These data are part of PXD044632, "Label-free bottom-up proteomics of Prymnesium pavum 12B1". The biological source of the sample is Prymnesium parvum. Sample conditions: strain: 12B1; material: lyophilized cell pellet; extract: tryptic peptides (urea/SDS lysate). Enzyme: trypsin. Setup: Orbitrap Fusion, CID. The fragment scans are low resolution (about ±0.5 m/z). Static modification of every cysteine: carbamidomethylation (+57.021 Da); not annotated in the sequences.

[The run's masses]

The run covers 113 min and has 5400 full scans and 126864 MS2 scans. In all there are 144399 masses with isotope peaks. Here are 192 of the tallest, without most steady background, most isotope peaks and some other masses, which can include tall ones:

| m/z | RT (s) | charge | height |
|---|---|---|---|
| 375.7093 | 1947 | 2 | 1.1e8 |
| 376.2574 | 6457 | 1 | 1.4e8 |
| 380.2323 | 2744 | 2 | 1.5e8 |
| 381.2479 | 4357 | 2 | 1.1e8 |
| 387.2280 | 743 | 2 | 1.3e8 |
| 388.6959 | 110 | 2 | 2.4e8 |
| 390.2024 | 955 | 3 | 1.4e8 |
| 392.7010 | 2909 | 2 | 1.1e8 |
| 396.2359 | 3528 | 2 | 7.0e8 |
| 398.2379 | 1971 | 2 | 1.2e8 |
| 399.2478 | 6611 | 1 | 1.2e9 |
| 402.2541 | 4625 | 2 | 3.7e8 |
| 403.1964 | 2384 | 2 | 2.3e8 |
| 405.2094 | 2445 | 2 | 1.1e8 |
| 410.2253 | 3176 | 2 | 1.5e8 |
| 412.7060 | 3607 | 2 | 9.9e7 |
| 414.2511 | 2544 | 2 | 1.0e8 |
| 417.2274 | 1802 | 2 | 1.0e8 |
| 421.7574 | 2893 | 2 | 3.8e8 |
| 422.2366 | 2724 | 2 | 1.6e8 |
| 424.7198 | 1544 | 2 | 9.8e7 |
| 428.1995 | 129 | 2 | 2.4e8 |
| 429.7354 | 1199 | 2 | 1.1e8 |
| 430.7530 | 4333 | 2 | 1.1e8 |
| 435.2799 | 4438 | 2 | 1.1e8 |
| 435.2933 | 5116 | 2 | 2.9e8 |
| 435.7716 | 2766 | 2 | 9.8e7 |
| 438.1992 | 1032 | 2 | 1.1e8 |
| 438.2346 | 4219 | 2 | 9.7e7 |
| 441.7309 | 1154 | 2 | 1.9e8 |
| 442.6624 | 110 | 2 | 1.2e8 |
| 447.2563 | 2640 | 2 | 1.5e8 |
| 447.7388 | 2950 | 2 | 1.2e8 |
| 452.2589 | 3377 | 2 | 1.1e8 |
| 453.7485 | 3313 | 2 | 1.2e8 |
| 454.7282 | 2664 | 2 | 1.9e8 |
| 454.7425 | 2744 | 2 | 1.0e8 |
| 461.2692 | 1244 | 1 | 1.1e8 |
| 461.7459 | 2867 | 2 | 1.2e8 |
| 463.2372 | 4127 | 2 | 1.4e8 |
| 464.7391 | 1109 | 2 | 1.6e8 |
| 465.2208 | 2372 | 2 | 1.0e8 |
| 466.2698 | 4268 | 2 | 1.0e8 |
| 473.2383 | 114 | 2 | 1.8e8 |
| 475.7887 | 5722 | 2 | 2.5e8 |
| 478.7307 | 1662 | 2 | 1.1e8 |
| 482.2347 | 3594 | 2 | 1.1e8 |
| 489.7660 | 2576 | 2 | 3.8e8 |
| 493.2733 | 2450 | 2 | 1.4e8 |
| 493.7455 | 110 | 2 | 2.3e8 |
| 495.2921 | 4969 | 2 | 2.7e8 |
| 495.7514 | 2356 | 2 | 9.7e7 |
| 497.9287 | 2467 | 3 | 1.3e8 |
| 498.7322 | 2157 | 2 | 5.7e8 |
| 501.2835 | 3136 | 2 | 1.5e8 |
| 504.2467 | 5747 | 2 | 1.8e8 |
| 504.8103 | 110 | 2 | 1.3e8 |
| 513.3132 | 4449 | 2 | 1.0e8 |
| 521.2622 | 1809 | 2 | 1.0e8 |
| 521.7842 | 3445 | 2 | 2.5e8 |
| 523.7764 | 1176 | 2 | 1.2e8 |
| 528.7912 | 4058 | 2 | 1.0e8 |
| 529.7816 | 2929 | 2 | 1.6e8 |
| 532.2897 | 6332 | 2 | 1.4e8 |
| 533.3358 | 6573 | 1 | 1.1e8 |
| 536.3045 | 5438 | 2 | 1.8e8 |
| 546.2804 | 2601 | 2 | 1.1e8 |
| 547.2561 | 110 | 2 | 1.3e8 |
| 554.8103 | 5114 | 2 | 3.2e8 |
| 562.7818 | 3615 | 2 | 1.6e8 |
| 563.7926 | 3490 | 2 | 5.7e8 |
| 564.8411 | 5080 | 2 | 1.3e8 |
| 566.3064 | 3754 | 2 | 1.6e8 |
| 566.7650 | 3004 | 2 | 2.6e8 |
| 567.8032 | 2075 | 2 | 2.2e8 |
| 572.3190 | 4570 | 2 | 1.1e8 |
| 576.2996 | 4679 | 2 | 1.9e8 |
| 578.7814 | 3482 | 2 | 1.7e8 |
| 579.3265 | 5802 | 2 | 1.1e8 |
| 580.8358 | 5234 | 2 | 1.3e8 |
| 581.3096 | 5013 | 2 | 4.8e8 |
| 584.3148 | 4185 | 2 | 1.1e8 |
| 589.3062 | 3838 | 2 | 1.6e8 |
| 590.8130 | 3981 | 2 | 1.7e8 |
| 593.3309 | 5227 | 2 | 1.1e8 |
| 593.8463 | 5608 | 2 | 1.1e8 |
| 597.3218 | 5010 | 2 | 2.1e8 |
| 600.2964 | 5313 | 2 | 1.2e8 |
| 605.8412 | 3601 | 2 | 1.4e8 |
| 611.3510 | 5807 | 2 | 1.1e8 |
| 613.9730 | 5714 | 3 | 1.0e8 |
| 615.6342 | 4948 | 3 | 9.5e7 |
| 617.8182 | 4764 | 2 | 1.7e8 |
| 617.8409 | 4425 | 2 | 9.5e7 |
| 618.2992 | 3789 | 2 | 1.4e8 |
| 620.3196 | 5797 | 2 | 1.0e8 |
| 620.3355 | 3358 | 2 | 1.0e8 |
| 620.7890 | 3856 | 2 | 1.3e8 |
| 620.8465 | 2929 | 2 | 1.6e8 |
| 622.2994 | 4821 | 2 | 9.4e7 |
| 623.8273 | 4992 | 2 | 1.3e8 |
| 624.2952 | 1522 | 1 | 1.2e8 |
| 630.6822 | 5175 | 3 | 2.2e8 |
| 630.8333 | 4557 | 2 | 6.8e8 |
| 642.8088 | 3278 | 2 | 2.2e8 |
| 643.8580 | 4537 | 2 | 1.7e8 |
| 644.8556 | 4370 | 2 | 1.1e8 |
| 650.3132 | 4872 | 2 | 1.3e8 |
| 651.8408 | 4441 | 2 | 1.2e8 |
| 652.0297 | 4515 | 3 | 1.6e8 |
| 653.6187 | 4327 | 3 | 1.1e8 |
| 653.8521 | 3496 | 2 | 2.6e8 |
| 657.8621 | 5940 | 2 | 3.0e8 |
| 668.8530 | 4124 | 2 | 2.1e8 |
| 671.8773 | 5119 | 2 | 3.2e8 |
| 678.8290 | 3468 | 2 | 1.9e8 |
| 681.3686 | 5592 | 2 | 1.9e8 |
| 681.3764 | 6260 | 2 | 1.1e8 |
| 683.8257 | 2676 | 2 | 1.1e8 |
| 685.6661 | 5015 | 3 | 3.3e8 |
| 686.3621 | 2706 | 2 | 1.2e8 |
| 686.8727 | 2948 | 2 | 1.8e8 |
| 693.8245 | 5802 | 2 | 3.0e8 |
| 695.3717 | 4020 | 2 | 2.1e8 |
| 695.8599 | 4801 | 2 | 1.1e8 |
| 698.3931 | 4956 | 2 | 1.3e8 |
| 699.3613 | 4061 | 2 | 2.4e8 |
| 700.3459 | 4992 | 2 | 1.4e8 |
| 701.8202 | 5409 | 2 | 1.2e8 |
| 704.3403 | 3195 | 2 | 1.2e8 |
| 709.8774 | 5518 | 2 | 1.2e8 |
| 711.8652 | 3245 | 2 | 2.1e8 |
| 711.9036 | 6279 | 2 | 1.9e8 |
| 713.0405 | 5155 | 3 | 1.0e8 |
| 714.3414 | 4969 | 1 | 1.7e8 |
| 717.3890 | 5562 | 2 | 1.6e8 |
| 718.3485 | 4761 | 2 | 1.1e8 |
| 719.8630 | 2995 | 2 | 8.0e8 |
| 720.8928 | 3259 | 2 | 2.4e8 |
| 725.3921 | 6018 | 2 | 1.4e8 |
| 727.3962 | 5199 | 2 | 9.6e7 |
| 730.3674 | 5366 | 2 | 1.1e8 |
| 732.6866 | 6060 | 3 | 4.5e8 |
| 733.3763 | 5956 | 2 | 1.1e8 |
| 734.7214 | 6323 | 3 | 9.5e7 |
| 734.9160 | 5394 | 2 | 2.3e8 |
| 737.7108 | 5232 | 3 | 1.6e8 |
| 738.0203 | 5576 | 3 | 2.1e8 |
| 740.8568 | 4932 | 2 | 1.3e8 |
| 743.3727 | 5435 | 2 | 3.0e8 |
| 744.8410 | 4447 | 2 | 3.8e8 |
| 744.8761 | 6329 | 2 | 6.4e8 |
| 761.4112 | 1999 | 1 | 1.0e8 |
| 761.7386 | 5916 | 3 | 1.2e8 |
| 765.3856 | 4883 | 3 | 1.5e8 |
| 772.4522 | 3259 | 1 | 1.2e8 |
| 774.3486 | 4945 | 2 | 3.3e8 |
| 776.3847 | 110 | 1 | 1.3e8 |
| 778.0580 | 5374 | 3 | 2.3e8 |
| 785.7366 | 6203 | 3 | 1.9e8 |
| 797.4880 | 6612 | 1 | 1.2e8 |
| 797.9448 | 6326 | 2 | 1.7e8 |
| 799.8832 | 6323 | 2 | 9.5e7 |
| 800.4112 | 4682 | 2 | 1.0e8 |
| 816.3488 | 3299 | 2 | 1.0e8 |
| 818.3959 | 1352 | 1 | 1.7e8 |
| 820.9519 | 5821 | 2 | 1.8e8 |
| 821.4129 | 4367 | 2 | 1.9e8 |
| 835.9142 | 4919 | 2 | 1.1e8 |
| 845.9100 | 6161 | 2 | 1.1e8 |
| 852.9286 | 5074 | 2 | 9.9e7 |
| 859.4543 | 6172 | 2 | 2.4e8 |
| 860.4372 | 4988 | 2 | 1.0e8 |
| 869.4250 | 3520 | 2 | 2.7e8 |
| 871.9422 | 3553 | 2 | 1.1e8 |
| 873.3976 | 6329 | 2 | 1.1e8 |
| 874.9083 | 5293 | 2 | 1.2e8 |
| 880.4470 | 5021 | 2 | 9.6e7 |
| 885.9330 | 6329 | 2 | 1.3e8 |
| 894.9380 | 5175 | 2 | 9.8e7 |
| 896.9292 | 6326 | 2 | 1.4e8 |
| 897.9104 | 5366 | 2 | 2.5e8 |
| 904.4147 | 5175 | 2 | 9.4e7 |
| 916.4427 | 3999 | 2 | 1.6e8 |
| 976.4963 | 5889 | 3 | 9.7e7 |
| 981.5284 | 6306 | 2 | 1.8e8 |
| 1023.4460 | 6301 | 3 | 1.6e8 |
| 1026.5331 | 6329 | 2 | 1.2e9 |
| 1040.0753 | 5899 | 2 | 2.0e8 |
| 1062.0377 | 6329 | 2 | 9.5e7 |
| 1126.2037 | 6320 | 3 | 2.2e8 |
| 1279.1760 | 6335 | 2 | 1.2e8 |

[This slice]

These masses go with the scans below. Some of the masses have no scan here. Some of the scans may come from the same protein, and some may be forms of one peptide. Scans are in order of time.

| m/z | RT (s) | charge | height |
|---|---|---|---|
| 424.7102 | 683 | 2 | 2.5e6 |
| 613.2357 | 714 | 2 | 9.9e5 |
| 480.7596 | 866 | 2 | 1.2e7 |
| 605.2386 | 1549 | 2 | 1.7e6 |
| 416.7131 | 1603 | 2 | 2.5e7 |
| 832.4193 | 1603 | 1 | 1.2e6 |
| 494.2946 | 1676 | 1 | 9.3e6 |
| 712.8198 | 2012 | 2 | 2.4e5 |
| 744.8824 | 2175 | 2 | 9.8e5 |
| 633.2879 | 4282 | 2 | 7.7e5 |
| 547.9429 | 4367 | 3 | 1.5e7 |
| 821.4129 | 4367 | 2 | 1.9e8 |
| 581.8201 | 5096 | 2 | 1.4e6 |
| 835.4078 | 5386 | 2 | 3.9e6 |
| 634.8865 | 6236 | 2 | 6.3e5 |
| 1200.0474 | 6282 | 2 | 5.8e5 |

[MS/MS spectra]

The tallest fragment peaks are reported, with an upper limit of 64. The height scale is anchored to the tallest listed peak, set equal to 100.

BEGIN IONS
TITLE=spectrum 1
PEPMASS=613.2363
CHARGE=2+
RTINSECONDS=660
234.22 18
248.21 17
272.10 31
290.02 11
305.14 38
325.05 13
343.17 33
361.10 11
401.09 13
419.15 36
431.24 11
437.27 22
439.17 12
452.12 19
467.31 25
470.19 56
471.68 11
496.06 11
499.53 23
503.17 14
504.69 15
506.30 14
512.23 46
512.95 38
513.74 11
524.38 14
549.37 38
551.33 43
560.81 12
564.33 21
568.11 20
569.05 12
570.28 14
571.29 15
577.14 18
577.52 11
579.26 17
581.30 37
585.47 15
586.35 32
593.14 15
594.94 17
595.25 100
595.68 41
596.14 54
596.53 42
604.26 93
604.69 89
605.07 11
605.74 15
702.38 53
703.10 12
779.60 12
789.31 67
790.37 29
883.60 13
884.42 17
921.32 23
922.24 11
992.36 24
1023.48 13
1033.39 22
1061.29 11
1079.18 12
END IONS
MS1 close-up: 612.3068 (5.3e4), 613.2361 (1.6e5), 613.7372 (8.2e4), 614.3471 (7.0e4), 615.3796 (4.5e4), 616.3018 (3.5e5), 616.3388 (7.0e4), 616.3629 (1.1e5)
Candidate: DSSM[Oxidation]SSYM[Oxidation]ASK
How sure: 99%
Fragment matches:
234.22 y(2)
305.14 y(3)
452.12 y(4)
702.38 y(6)
789.31 y(7)
1023.48 y(9)
512.23 y(9)(2+)
290.02 b(3)
437.27 b(4)
921.32 b(8)
992.36 b(9)
272.10 b(3)-H2O
419.15 b(4)-H2O
593.14 b(6)-H2O
1061.29 b(10)-H2O
604.26 precursor-H2O(2+)
790.37 y(7) M+1
922.24 b(8) M+1

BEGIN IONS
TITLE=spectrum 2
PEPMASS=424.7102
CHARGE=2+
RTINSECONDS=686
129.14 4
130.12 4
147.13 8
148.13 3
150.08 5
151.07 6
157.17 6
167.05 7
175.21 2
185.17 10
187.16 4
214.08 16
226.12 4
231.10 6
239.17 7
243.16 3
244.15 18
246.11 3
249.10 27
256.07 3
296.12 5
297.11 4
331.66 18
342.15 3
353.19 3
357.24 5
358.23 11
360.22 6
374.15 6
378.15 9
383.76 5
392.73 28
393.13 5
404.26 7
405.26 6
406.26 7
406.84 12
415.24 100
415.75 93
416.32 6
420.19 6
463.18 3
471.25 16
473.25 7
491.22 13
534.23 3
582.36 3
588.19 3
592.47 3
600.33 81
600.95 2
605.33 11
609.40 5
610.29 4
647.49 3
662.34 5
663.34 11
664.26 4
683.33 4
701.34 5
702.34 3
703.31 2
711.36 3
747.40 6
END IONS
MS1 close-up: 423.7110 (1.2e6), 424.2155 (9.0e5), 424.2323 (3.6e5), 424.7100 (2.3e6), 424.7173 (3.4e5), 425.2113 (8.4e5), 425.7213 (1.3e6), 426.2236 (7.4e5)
Candidate: TM[Oxidation]EINPK
How sure: 99%
Fragment matches:
147.13 y(1)
244.15 y(2)
358.23 y(3)
471.25 y(4)
600.33 y(5)
747.40 y(6)
249.10 b(2)
378.15 b(3)
491.22 b(4)
605.33 b(5)
702.34 b(6)
129.14 y(1)-H2O
130.12 y(1)-NH3
582.36 y(5)-H2O
231.10 b(2)-H2O
360.22 b(3)-H2O
473.25 b(4)-H2O
415.24 precursor-H2O(2+)

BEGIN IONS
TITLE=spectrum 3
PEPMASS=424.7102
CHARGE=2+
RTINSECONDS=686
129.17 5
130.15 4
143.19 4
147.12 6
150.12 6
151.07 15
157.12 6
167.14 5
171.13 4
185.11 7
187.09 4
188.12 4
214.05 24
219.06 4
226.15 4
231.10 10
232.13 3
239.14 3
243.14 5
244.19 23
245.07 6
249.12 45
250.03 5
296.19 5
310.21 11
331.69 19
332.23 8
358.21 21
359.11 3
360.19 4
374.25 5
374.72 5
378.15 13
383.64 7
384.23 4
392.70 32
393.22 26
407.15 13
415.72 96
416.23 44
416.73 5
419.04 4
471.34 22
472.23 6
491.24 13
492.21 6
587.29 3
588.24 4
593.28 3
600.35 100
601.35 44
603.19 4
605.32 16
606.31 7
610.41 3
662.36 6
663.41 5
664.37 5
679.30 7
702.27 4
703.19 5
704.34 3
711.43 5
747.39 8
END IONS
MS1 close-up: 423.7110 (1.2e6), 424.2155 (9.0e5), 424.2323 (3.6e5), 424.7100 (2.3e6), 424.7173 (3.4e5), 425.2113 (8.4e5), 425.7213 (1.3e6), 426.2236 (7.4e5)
The same precursor as scan 2 and at about the same time. Recurring here: scan 2's b(5), b(6), y(1), y(2), y(3), y(4), y(5) and y(6).
Candidate: TM[Oxidation]EINPK
How sure: 99%
Fragment matches:
147.12 y(1)
244.19 y(2)
358.21 y(3)
471.34 y(4)
600.35 y(5)
747.39 y(6)
249.12 b(2)
378.15 b(3)
491.24 b(4)
605.32 b(5)
702.27 b(6)
129.17 y(1)-H2O
226.15 y(2)-H2O
231.10 b(2)-H2O
360.19 b(3)-H2O
587.29 b(5)-H2O
588.24 b(5)-NH3
415.72 precursor-H2O(2+)
359.11 y(3) M+1
472.23 y(4) M+1
601.35 y(5) M+1
606.31 b(5) M+1

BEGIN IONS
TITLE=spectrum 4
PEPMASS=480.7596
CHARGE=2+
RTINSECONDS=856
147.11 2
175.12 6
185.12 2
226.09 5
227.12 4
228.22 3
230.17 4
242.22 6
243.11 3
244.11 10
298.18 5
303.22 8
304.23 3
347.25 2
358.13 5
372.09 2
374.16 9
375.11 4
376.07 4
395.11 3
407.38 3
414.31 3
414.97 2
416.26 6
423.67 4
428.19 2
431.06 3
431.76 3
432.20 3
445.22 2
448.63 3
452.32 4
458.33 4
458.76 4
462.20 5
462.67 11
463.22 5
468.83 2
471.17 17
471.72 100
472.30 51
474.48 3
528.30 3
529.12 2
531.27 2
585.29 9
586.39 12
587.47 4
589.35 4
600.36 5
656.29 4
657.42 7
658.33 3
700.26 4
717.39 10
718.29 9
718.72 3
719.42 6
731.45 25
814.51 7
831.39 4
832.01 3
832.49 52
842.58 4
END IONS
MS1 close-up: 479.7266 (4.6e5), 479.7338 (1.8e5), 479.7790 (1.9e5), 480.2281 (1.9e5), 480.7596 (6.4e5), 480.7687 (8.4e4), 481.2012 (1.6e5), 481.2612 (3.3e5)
Compared with scan 2, the neutral mass is about 112.10 Da heavier. Shared peaks include scan 2's y(1), y(2), y(3), y(4) and y(5). Moved by the same mass: that scan's b(5) to 717.39 (b(6) here).
Candidate: KTMEINPK
How sure: 99%
Fragment matches:
147.11 y(1)
244.11 y(2)
358.13 y(3)
471.17 y(4)
600.36 y(5)
731.45 y(6)
832.49 y(7)
230.17 b(2)
717.39 b(6)
585.29 b(5)-H2O
586.39 b(5)-NH3
471.72 precursor-H2O(2+)
587.47 b(5)-NH3 M+1

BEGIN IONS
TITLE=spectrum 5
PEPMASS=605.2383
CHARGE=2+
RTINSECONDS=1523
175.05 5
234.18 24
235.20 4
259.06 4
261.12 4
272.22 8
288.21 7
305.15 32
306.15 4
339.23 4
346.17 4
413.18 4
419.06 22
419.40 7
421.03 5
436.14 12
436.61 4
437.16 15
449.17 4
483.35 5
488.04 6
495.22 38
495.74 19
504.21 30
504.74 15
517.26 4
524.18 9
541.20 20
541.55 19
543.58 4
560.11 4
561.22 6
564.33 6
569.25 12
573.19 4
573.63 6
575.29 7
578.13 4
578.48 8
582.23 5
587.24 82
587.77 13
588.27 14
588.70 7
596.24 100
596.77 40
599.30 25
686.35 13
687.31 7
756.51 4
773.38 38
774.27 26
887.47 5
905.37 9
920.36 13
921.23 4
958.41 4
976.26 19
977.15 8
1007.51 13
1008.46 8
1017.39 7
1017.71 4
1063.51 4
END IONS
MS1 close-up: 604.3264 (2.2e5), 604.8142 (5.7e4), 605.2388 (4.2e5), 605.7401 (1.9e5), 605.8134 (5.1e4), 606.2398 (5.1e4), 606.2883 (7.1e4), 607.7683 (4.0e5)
Compared with scan 1, the neutral mass is about 16.00 Da lighter. Recurring here: that scan's b(4), y(2) and y(3). Moved by the same mass: scan 1's b(8) to 905.37, b(9) to 976.26, y(4) to 436.14, y(6) to 686.35, y(7) to 773.38.
Candidate: DSSM[Oxidation]SSYMASK
How sure: 99%
Fragment matches:
234.18 y(2)
305.15 y(3)
436.14 y(4)
599.30 y(5)
686.35 y(6)
773.38 y(7)
920.36 y(8)
1007.51 y(9)
504.21 y(9)(2+)
437.16 b(4)
524.18 b(5)
905.37 b(8)
976.26 b(9)
1063.51 b(10)
288.21 y(3)-NH3
582.23 y(5)-NH3
495.22 y(9)-H2O(2+)
272.22 b(3)-H2O
419.06 b(4)-H2O
958.41 b(9)-H2O
175.05 a(2)
596.24 precursor-H2O(2+)
687.31 y(6) M+1
921.23 y(8) M+1
977.15 b(9) M+1
1008.46 y(9) M+1

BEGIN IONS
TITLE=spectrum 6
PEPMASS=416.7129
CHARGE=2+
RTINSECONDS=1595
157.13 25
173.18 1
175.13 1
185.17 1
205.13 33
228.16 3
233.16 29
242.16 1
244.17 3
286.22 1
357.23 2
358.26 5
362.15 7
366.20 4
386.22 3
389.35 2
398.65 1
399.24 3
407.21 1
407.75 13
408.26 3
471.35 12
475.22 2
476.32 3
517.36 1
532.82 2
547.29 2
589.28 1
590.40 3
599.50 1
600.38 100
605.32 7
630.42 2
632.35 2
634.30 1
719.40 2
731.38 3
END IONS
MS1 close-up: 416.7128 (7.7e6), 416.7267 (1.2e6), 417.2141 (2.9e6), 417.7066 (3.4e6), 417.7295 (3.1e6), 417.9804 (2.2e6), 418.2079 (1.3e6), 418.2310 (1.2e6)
Relative to scan 2, the neutral mass is about 15.99 Da lighter. The peaks in common include scan 2's y(2), y(3), y(4) and y(5). Moved by the same mass: scan 2's b(2) to 233.16, b(3) to 362.15, b(4) to 475.22, b(5) to 589.28, y(6) to 731.38.
Candidate: TMEINPK
How sure: 99%
Fragment matches:
244.17 y(2)
358.26 y(3)
471.35 y(4)
600.38 y(5)
731.38 y(6)
366.20 y(6)(2+)
233.16 b(2)
362.15 b(3)
475.22 b(4)
589.28 b(5)
357.23 y(6)-H2O(2+)
205.13 a(2)
407.75 precursor-H2O(2+)

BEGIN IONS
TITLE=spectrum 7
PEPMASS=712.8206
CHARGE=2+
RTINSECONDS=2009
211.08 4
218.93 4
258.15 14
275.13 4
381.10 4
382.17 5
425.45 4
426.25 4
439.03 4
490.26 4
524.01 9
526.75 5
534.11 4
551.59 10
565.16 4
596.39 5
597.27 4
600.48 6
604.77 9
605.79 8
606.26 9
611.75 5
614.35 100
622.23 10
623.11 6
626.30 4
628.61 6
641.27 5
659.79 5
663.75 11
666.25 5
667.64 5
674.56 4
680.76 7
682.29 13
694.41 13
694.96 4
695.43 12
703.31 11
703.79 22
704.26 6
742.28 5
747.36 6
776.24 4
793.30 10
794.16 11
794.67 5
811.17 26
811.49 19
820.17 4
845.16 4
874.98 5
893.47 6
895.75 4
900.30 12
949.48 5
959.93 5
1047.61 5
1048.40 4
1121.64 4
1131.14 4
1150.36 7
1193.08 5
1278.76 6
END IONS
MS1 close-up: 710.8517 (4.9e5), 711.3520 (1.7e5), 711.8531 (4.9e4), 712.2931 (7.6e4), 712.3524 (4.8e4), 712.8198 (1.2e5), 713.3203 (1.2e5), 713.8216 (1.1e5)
Candidate: SESM[Oxidation]M[Oxidation]NVPLEQK
How sure: 70%
Not ruled out: another sequence or form - 30%
Fragment matches:
275.13 y(2)
614.35 y(5)
1121.64 y(9)
604.77 y(10)(2+)
811.17 b(7)
1150.36 b(10)
258.15 y(2)-NH3
694.41 b(6)-H2O
793.30 b(7)-H2O
794.16 b(7)-NH3
703.79 precursor-H2O(2+)

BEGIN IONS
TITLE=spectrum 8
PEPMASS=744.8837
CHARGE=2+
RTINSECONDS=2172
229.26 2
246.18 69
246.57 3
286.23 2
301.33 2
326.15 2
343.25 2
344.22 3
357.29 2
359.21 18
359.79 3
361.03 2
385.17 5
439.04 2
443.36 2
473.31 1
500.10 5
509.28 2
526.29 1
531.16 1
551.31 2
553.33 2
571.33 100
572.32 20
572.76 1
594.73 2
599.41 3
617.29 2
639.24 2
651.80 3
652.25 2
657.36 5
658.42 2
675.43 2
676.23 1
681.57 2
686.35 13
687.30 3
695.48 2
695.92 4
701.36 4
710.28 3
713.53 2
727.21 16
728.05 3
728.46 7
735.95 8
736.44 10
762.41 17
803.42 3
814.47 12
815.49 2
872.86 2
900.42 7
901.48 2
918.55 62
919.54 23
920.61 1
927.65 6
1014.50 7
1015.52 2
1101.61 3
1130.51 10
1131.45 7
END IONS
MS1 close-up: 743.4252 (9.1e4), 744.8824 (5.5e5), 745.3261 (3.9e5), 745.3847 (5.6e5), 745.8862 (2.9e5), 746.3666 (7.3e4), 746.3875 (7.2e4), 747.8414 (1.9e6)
Candidate: VSNSSSLKDPDLAR
How sure: 99%
Fragment matches:
246.18 y(2)
359.21 y(3)
571.33 y(5)
686.35 y(6)
814.47 y(7)
927.65 y(8)
1014.50 y(9)
1101.61 y(10)
551.31 y(10)(2+)
651.80 y(12)(2+)
675.43 b(7)
803.42 b(8)
918.55 b(9)
1015.52 b(10)
1130.51 b(11)
553.33 y(5)-H2O
657.36 b(7)-H2O
900.42 b(9)-H2O
735.95 precursor-H2O(2+)
572.32 y(5) M+1
658.42 b(7)-H2O M+1
687.30 y(6) M+1
815.49 y(7) M+1
919.54 b(9) M+1
1131.45 b(11) M+1

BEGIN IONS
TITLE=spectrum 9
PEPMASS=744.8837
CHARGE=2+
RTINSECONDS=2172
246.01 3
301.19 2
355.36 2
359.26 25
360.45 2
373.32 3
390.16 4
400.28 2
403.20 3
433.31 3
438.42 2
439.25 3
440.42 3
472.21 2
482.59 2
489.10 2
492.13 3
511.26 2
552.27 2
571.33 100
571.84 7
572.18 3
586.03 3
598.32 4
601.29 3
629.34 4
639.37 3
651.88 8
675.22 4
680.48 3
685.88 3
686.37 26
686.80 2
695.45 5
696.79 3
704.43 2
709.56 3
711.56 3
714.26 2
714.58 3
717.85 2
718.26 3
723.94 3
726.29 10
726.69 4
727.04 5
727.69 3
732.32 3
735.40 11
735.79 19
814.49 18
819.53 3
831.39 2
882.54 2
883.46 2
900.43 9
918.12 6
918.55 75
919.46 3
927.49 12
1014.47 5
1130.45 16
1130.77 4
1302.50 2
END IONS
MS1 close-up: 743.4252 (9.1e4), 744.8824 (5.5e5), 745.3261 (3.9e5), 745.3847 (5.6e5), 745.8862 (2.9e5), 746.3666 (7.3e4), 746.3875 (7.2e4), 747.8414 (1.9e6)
Same precursor as scan 8 and at about the same time. The peaks in common include scan 8's y(2), y(3), y(5), y(6), y(7), y(8), y(9) and y(12)(2+).
Candidate: VSNSSSLKDPDLAR
How sure: 99%
Fragment matches:
246.01 y(2)
359.26 y(3)
571.33 y(5)
686.37 y(6)
814.49 y(7)
927.49 y(8)
1014.47 y(9)
651.88 y(12)(2+)
301.19 b(3)
675.22 b(7)
918.55 b(9)
1130.45 b(11)
900.43 b(9)-H2O
735.79 precursor-H2O(2+)
360.45 y(3) M+1
919.46 b(9) M+1

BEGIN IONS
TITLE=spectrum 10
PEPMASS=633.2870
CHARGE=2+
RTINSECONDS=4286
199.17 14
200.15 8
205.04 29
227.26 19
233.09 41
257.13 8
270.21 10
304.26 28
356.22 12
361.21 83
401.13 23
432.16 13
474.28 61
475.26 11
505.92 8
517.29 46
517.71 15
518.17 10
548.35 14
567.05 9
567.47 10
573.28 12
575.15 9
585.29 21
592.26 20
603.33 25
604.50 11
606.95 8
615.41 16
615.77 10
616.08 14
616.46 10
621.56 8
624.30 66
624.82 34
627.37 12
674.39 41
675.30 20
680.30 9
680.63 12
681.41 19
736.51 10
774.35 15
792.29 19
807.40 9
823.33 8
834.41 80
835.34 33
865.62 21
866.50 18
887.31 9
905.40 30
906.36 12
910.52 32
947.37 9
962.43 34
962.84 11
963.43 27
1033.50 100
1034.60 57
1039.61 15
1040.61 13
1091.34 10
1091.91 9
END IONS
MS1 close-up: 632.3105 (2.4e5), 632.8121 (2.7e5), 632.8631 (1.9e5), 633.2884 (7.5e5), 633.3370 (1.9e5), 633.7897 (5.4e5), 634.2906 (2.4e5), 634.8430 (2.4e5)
Candidate: TMAQCAEIWR
How sure: 99%
Fragment matches:
361.21 y(2)
474.28 y(3)
603.33 y(4)
674.39 y(5)
834.41 y(6)
962.43 y(7)
1033.50 y(8)
517.29 y(8)(2+)
233.09 b(2)
304.26 b(3)
432.16 b(4)
592.26 b(5)
792.29 b(7)
905.40 b(8)
1091.34 b(9)
585.29 y(4)-H2O
575.15 b(5)-NH3
774.35 b(7)-H2O
887.31 b(8)-H2O
205.04 a(2)
624.30 precursor-H2O(2+)
475.26 y(3) M+1
604.50 y(4) M+1
675.30 y(5) M+1
835.34 y(6) M+1
906.36 b(8) M+1
1034.60 y(8) M+1

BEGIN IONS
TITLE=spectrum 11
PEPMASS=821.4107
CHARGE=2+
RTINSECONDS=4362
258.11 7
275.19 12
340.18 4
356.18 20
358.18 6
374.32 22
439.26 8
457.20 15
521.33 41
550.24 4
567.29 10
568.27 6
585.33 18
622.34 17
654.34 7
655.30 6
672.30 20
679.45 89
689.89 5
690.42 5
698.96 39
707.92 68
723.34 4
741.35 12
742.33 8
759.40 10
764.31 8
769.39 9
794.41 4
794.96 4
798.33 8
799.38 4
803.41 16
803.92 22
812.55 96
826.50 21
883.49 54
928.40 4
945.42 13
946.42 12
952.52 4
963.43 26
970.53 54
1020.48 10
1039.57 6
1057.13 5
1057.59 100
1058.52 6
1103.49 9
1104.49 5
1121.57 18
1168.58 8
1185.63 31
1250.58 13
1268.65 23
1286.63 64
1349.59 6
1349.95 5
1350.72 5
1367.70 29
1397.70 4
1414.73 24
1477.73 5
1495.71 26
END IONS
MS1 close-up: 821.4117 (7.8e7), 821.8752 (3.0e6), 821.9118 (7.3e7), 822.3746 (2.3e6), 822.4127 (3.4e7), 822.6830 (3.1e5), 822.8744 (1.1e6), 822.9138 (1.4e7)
Candidate: NIQTQSSGFGTFVQK
How sure: 99%
Fragment matches:
275.19 y(2)
374.32 y(3)
521.33 y(4)
622.34 y(5)
679.45 y(6)
826.50 y(7)
883.49 y(8)
970.53 y(9)
1057.59 y(10)
1185.63 y(11)
1286.63 y(12)
1414.73 y(13)
707.92 y(13)(2+)
356.18 b(3)
457.20 b(4)
585.33 b(5)
672.30 b(6)
759.40 b(7)
963.43 b(9)
1020.48 b(10)
1121.57 b(11)
1268.65 b(12)
1367.70 b(13)
1495.71 b(14)
258.11 y(2)-NH3
952.52 y(9)-H2O
1039.57 y(10)-H2O
1168.58 y(11)-NH3
1397.70 y(13)-NH3
698.96 y(13)-H2O(2+)
439.26 b(4)-H2O
567.29 b(5)-H2O
654.34 b(6)-H2O
741.35 b(7)-H2O
798.33 b(8)-H2O
945.42 b(9)-H2O
1103.49 b(11)-H2O
1250.58 b(12)-H2O
1349.59 b(13)-H2O
1477.73 b(14)-H2O
812.55 precursor-H2O(2+)
1058.52 y(10) M+1

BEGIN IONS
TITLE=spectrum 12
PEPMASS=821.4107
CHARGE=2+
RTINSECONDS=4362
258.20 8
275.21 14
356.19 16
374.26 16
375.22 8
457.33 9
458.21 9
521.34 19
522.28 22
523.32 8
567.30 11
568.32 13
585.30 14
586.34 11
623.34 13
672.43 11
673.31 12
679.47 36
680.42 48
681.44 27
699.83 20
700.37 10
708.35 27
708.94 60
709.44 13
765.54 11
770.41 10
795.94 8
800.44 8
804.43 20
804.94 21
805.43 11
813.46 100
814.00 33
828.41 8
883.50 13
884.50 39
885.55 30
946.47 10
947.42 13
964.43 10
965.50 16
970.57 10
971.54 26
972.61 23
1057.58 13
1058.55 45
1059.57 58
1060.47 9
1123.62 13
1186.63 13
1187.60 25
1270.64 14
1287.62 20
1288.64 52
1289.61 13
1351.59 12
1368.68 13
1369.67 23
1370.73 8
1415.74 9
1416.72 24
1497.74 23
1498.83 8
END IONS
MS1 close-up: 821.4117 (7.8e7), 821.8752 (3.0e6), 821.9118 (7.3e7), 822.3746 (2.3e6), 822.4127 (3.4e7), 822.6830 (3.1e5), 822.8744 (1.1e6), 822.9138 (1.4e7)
Same precursor as scan 11 and at about the same time. The peaks in common include scan 11's b(6), y(2), y(3), y(4), y(6), y(8), y(9) and y(10).
Candidate: NIQTQSSGFGTFVQK
How sure: 90%
Fragment matches:
275.21 y(2)
374.26 y(3)
521.34 y(4)
679.47 y(6)
883.50 y(8)
970.57 y(9)
1057.58 y(10)
356.19 b(3)
457.33 b(4)
585.30 b(5)
672.43 b(6)
258.20 y(2)-NH3
567.30 b(5)-H2O
568.32 b(5)-NH3
946.47 b(9)-NH3

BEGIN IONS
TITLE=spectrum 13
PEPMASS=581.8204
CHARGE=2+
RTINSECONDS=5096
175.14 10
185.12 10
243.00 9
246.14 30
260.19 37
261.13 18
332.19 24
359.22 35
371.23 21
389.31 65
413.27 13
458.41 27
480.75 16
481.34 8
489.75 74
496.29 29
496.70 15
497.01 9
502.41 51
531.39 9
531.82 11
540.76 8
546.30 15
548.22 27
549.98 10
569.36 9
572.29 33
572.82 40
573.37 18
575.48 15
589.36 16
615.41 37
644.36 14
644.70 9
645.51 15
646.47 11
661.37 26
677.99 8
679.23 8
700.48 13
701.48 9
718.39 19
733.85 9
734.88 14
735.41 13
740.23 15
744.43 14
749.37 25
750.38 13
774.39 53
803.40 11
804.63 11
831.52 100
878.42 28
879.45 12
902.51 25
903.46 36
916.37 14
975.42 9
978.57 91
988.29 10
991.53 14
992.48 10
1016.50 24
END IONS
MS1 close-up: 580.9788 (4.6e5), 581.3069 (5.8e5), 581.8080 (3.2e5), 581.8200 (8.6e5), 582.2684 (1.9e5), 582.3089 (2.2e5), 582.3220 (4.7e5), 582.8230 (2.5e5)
Candidate: ALM[Oxidation]SELLELK
How sure: 99%
Fragment matches:
260.19 y(2)
389.31 y(3)
502.41 y(4)
615.41 y(5)
744.43 y(6)
831.52 y(7)
978.57 y(8)
489.75 y(8)(2+)
546.30 y(9)(2+)
185.12 b(2)
332.19 b(3)
548.22 b(5)
661.37 b(6)
774.39 b(7)
903.46 b(8)
1016.50 b(9)
371.23 y(3)-H2O
572.82 precursor-H2O(2+)

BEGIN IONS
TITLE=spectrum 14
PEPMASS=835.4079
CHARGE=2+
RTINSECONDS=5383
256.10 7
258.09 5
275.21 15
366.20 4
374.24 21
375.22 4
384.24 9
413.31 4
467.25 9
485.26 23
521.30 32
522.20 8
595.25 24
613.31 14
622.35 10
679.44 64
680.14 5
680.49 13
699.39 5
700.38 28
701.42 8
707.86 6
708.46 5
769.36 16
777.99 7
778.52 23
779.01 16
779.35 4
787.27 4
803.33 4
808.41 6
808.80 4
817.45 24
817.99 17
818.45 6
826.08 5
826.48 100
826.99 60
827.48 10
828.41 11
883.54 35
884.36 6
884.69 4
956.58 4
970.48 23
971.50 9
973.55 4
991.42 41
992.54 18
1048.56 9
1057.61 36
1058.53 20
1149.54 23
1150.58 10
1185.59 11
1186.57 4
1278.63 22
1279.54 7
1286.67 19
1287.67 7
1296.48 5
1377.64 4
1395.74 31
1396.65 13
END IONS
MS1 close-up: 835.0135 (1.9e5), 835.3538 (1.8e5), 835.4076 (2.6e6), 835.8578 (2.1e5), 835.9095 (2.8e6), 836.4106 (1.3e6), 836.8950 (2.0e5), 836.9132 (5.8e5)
Relative to scan 11, the neutral mass is about 27.99 Da heavier. The peaks in common include scan 11's y(5), y(6), y(8), y(9), y(10), y(11), y(12) and y(13)(2+). Moved by the same mass: that scan's b(3) to 384.24, b(4) to 485.26, b(5) to 613.31, b(6) to 700.38, b(7) to 787.27.
Candidate: [Formyl]-NIQTQSSGFGTFVQK
How sure: 90%
Fragment matches:
275.21 y(2)
374.24 y(3)
521.30 y(4)
622.35 y(5)
679.44 y(6)
883.54 y(8)
970.48 y(9)
1057.61 y(10)
1185.59 y(11)
1286.67 y(12)
707.86 y(13)(2+)
256.10 b(2)
384.24 b(3)
485.26 b(4)
613.31 b(5)
700.38 b(6)
787.27 b(7)
991.42 b(9)
1048.56 b(10)
1149.54 b(11)
1296.48 b(12)
1395.74 b(13)
258.09 y(2)-NH3
808.41 y(7)-H2O
366.20 b(3)-H2O
467.25 b(4)-H2O
595.25 b(5)-H2O
769.36 b(7)-H2O
973.55 b(9)-H2O
1278.63 b(12)-H2O
1377.64 b(13)-H2O
375.22 y(3) M+1
522.20 y(4) M+1
701.42 b(6) M+1
884.36 y(8) M+1
971.50 y(9) M+1
992.54 b(9) M+1
1058.53 y(10) M+1
1150.58 b(11) M+1
1186.57 y(11) M+1
1287.67 y(12) M+1
1396.65 b(13) M+1

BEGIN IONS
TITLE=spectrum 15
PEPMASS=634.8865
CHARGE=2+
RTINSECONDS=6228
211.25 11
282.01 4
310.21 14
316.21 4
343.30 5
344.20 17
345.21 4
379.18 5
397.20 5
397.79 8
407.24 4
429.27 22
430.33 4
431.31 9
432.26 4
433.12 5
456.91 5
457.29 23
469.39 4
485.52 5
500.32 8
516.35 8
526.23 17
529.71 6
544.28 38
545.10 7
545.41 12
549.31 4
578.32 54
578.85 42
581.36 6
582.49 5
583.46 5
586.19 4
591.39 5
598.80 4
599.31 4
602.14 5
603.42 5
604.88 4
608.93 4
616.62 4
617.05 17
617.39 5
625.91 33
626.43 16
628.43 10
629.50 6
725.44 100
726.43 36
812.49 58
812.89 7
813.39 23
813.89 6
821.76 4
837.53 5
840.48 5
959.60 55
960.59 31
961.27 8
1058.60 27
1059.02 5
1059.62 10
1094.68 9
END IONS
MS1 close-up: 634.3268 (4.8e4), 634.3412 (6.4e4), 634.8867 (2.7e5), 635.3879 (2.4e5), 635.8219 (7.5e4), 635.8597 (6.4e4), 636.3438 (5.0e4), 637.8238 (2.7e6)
Candidate: LPVFSPGAILVR
How sure: 99%
Fragment matches:
500.32 y(4)
628.43 y(6)
725.44 y(7)
812.49 y(8)
959.60 y(9)
1058.60 y(10)
578.32 y(11)(2+)
211.25 b(2)
310.21 b(3)
457.29 b(4)
544.28 b(5)
1094.68 b(11)
397.79 y(8)-H2O(2+)
526.23 b(5)-H2O
429.27 a(4)
516.35 a(5)
625.91 precursor-H2O(2+)
545.10 b(5) M+1
726.43 y(7) M+1
960.59 y(9) M+1

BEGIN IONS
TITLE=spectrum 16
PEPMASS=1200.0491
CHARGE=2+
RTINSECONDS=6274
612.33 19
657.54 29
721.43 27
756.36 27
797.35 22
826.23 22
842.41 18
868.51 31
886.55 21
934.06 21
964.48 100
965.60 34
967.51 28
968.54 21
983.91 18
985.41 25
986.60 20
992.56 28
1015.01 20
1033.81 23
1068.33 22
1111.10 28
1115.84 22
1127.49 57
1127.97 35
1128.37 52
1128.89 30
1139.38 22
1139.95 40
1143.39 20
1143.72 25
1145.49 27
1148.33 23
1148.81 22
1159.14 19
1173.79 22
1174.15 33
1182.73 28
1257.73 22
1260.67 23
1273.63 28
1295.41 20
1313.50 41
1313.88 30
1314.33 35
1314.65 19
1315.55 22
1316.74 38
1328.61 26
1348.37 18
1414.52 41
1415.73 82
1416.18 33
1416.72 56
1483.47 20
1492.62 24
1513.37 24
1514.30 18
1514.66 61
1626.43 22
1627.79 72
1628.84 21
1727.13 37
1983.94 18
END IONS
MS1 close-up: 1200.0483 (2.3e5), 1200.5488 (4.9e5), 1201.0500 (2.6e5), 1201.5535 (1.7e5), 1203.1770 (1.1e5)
Candidate: ISESPCVLVTGEYGWTANMER
How sure: 99%
Fragment matches:
721.43 y(6)
964.48 y(8)
1127.49 y(9)
1313.50 y(11)
657.54 y(11)(2+)
1414.52 y(12)
886.55 b(8)
985.41 b(9)
1492.62 b(14)
868.51 b(8)-H2O
967.51 b(9)-H2O
1143.39 b(11) or y(20)(2+)
965.60 y(8) M+1
968.54 b(9)-H2O M+1
986.60 b(9) M+1

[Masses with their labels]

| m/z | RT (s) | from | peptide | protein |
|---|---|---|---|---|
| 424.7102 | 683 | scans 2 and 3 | TM[Oxidation]EINPK | Histidine kinase/HSP90-like ATPase domain-containing protein (A0AB34K262) |
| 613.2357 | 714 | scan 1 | DSSM[Oxidation]SSYM[Oxidation]ASK | Histidine kinase/HSP90-like ATPase domain-containing protein (A0AB34K262) |
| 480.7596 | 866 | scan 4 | KTMEINPK | Histidine kinase/HSP90-like ATPase domain-containing protein (A0AB34K262) |
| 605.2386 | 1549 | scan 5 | DSSM[Oxidation]SSYMASK | Histidine kinase/HSP90-like ATPase domain-containing protein (A0AB34K262) |
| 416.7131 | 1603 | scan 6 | TMEINPK | Histidine kinase/HSP90-like ATPase domain-containing protein (A0AB34K262) |
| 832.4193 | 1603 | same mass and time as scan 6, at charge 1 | TMEINPK | Histidine kinase/HSP90-like ATPase domain-containing protein (A0AB34K262) |
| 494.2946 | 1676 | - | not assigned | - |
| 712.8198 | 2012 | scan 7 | SESM[Oxidation]M[Oxidation]NVPLEQK (uncertain) | HMG box domain-containing protein (A0AB34ITA5), if the peptide is right |
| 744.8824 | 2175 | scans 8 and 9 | VSNSSSLKDPDLAR | HMG box domain-containing protein (A0AB34ITA5) |
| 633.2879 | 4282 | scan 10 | TMAQCAEIWR | HMG box domain-containing protein (A0AB34ITA5) |
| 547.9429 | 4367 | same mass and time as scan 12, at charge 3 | NIQTQSSGFGTFVQK | Uncharacterized protein (A0AB34JIK0) |
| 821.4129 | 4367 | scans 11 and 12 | NIQTQSSGFGTFVQK | Uncharacterized protein (A0AB34JIK0) |
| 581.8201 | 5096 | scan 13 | ALM[Oxidation]SELLELK | HMG box domain-containing protein (A0AB34ITA5) |
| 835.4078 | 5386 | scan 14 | [Formyl]-NIQTQSSGFGTFVQK | Uncharacterized protein (A0AB34JIK0) |
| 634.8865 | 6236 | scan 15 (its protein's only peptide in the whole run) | LPVFSPGAILVR | Aspartate/glutamate/uridylate kinase domain-containing protein (A0AB34IEZ3) (rests on one peptide) |
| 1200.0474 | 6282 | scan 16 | ISESPCVLVTGEYGWTANMER | Histidine kinase/HSP90-like ATPase domain-containing protein (A0AB34K262) |

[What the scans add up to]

- Scans 1, 2, 3, 4, 5, 6 and 16: 4 peptides of Histidine kinase/HSP90-like ATPase domain-containing protein (AB1Y20_015933, A0AB34K262). These scans cover residues 582-602 and 611-629 of its 717 residues.
- Scans 8, 9, 10 and 13: 3 peptides of HMG box domain-containing protein (AB1Y20_008052, A0AB34ITA5). These scans cover residues 51-60, 89-102 and 114-123 of its 173 residues. Scan 7 may belong here too.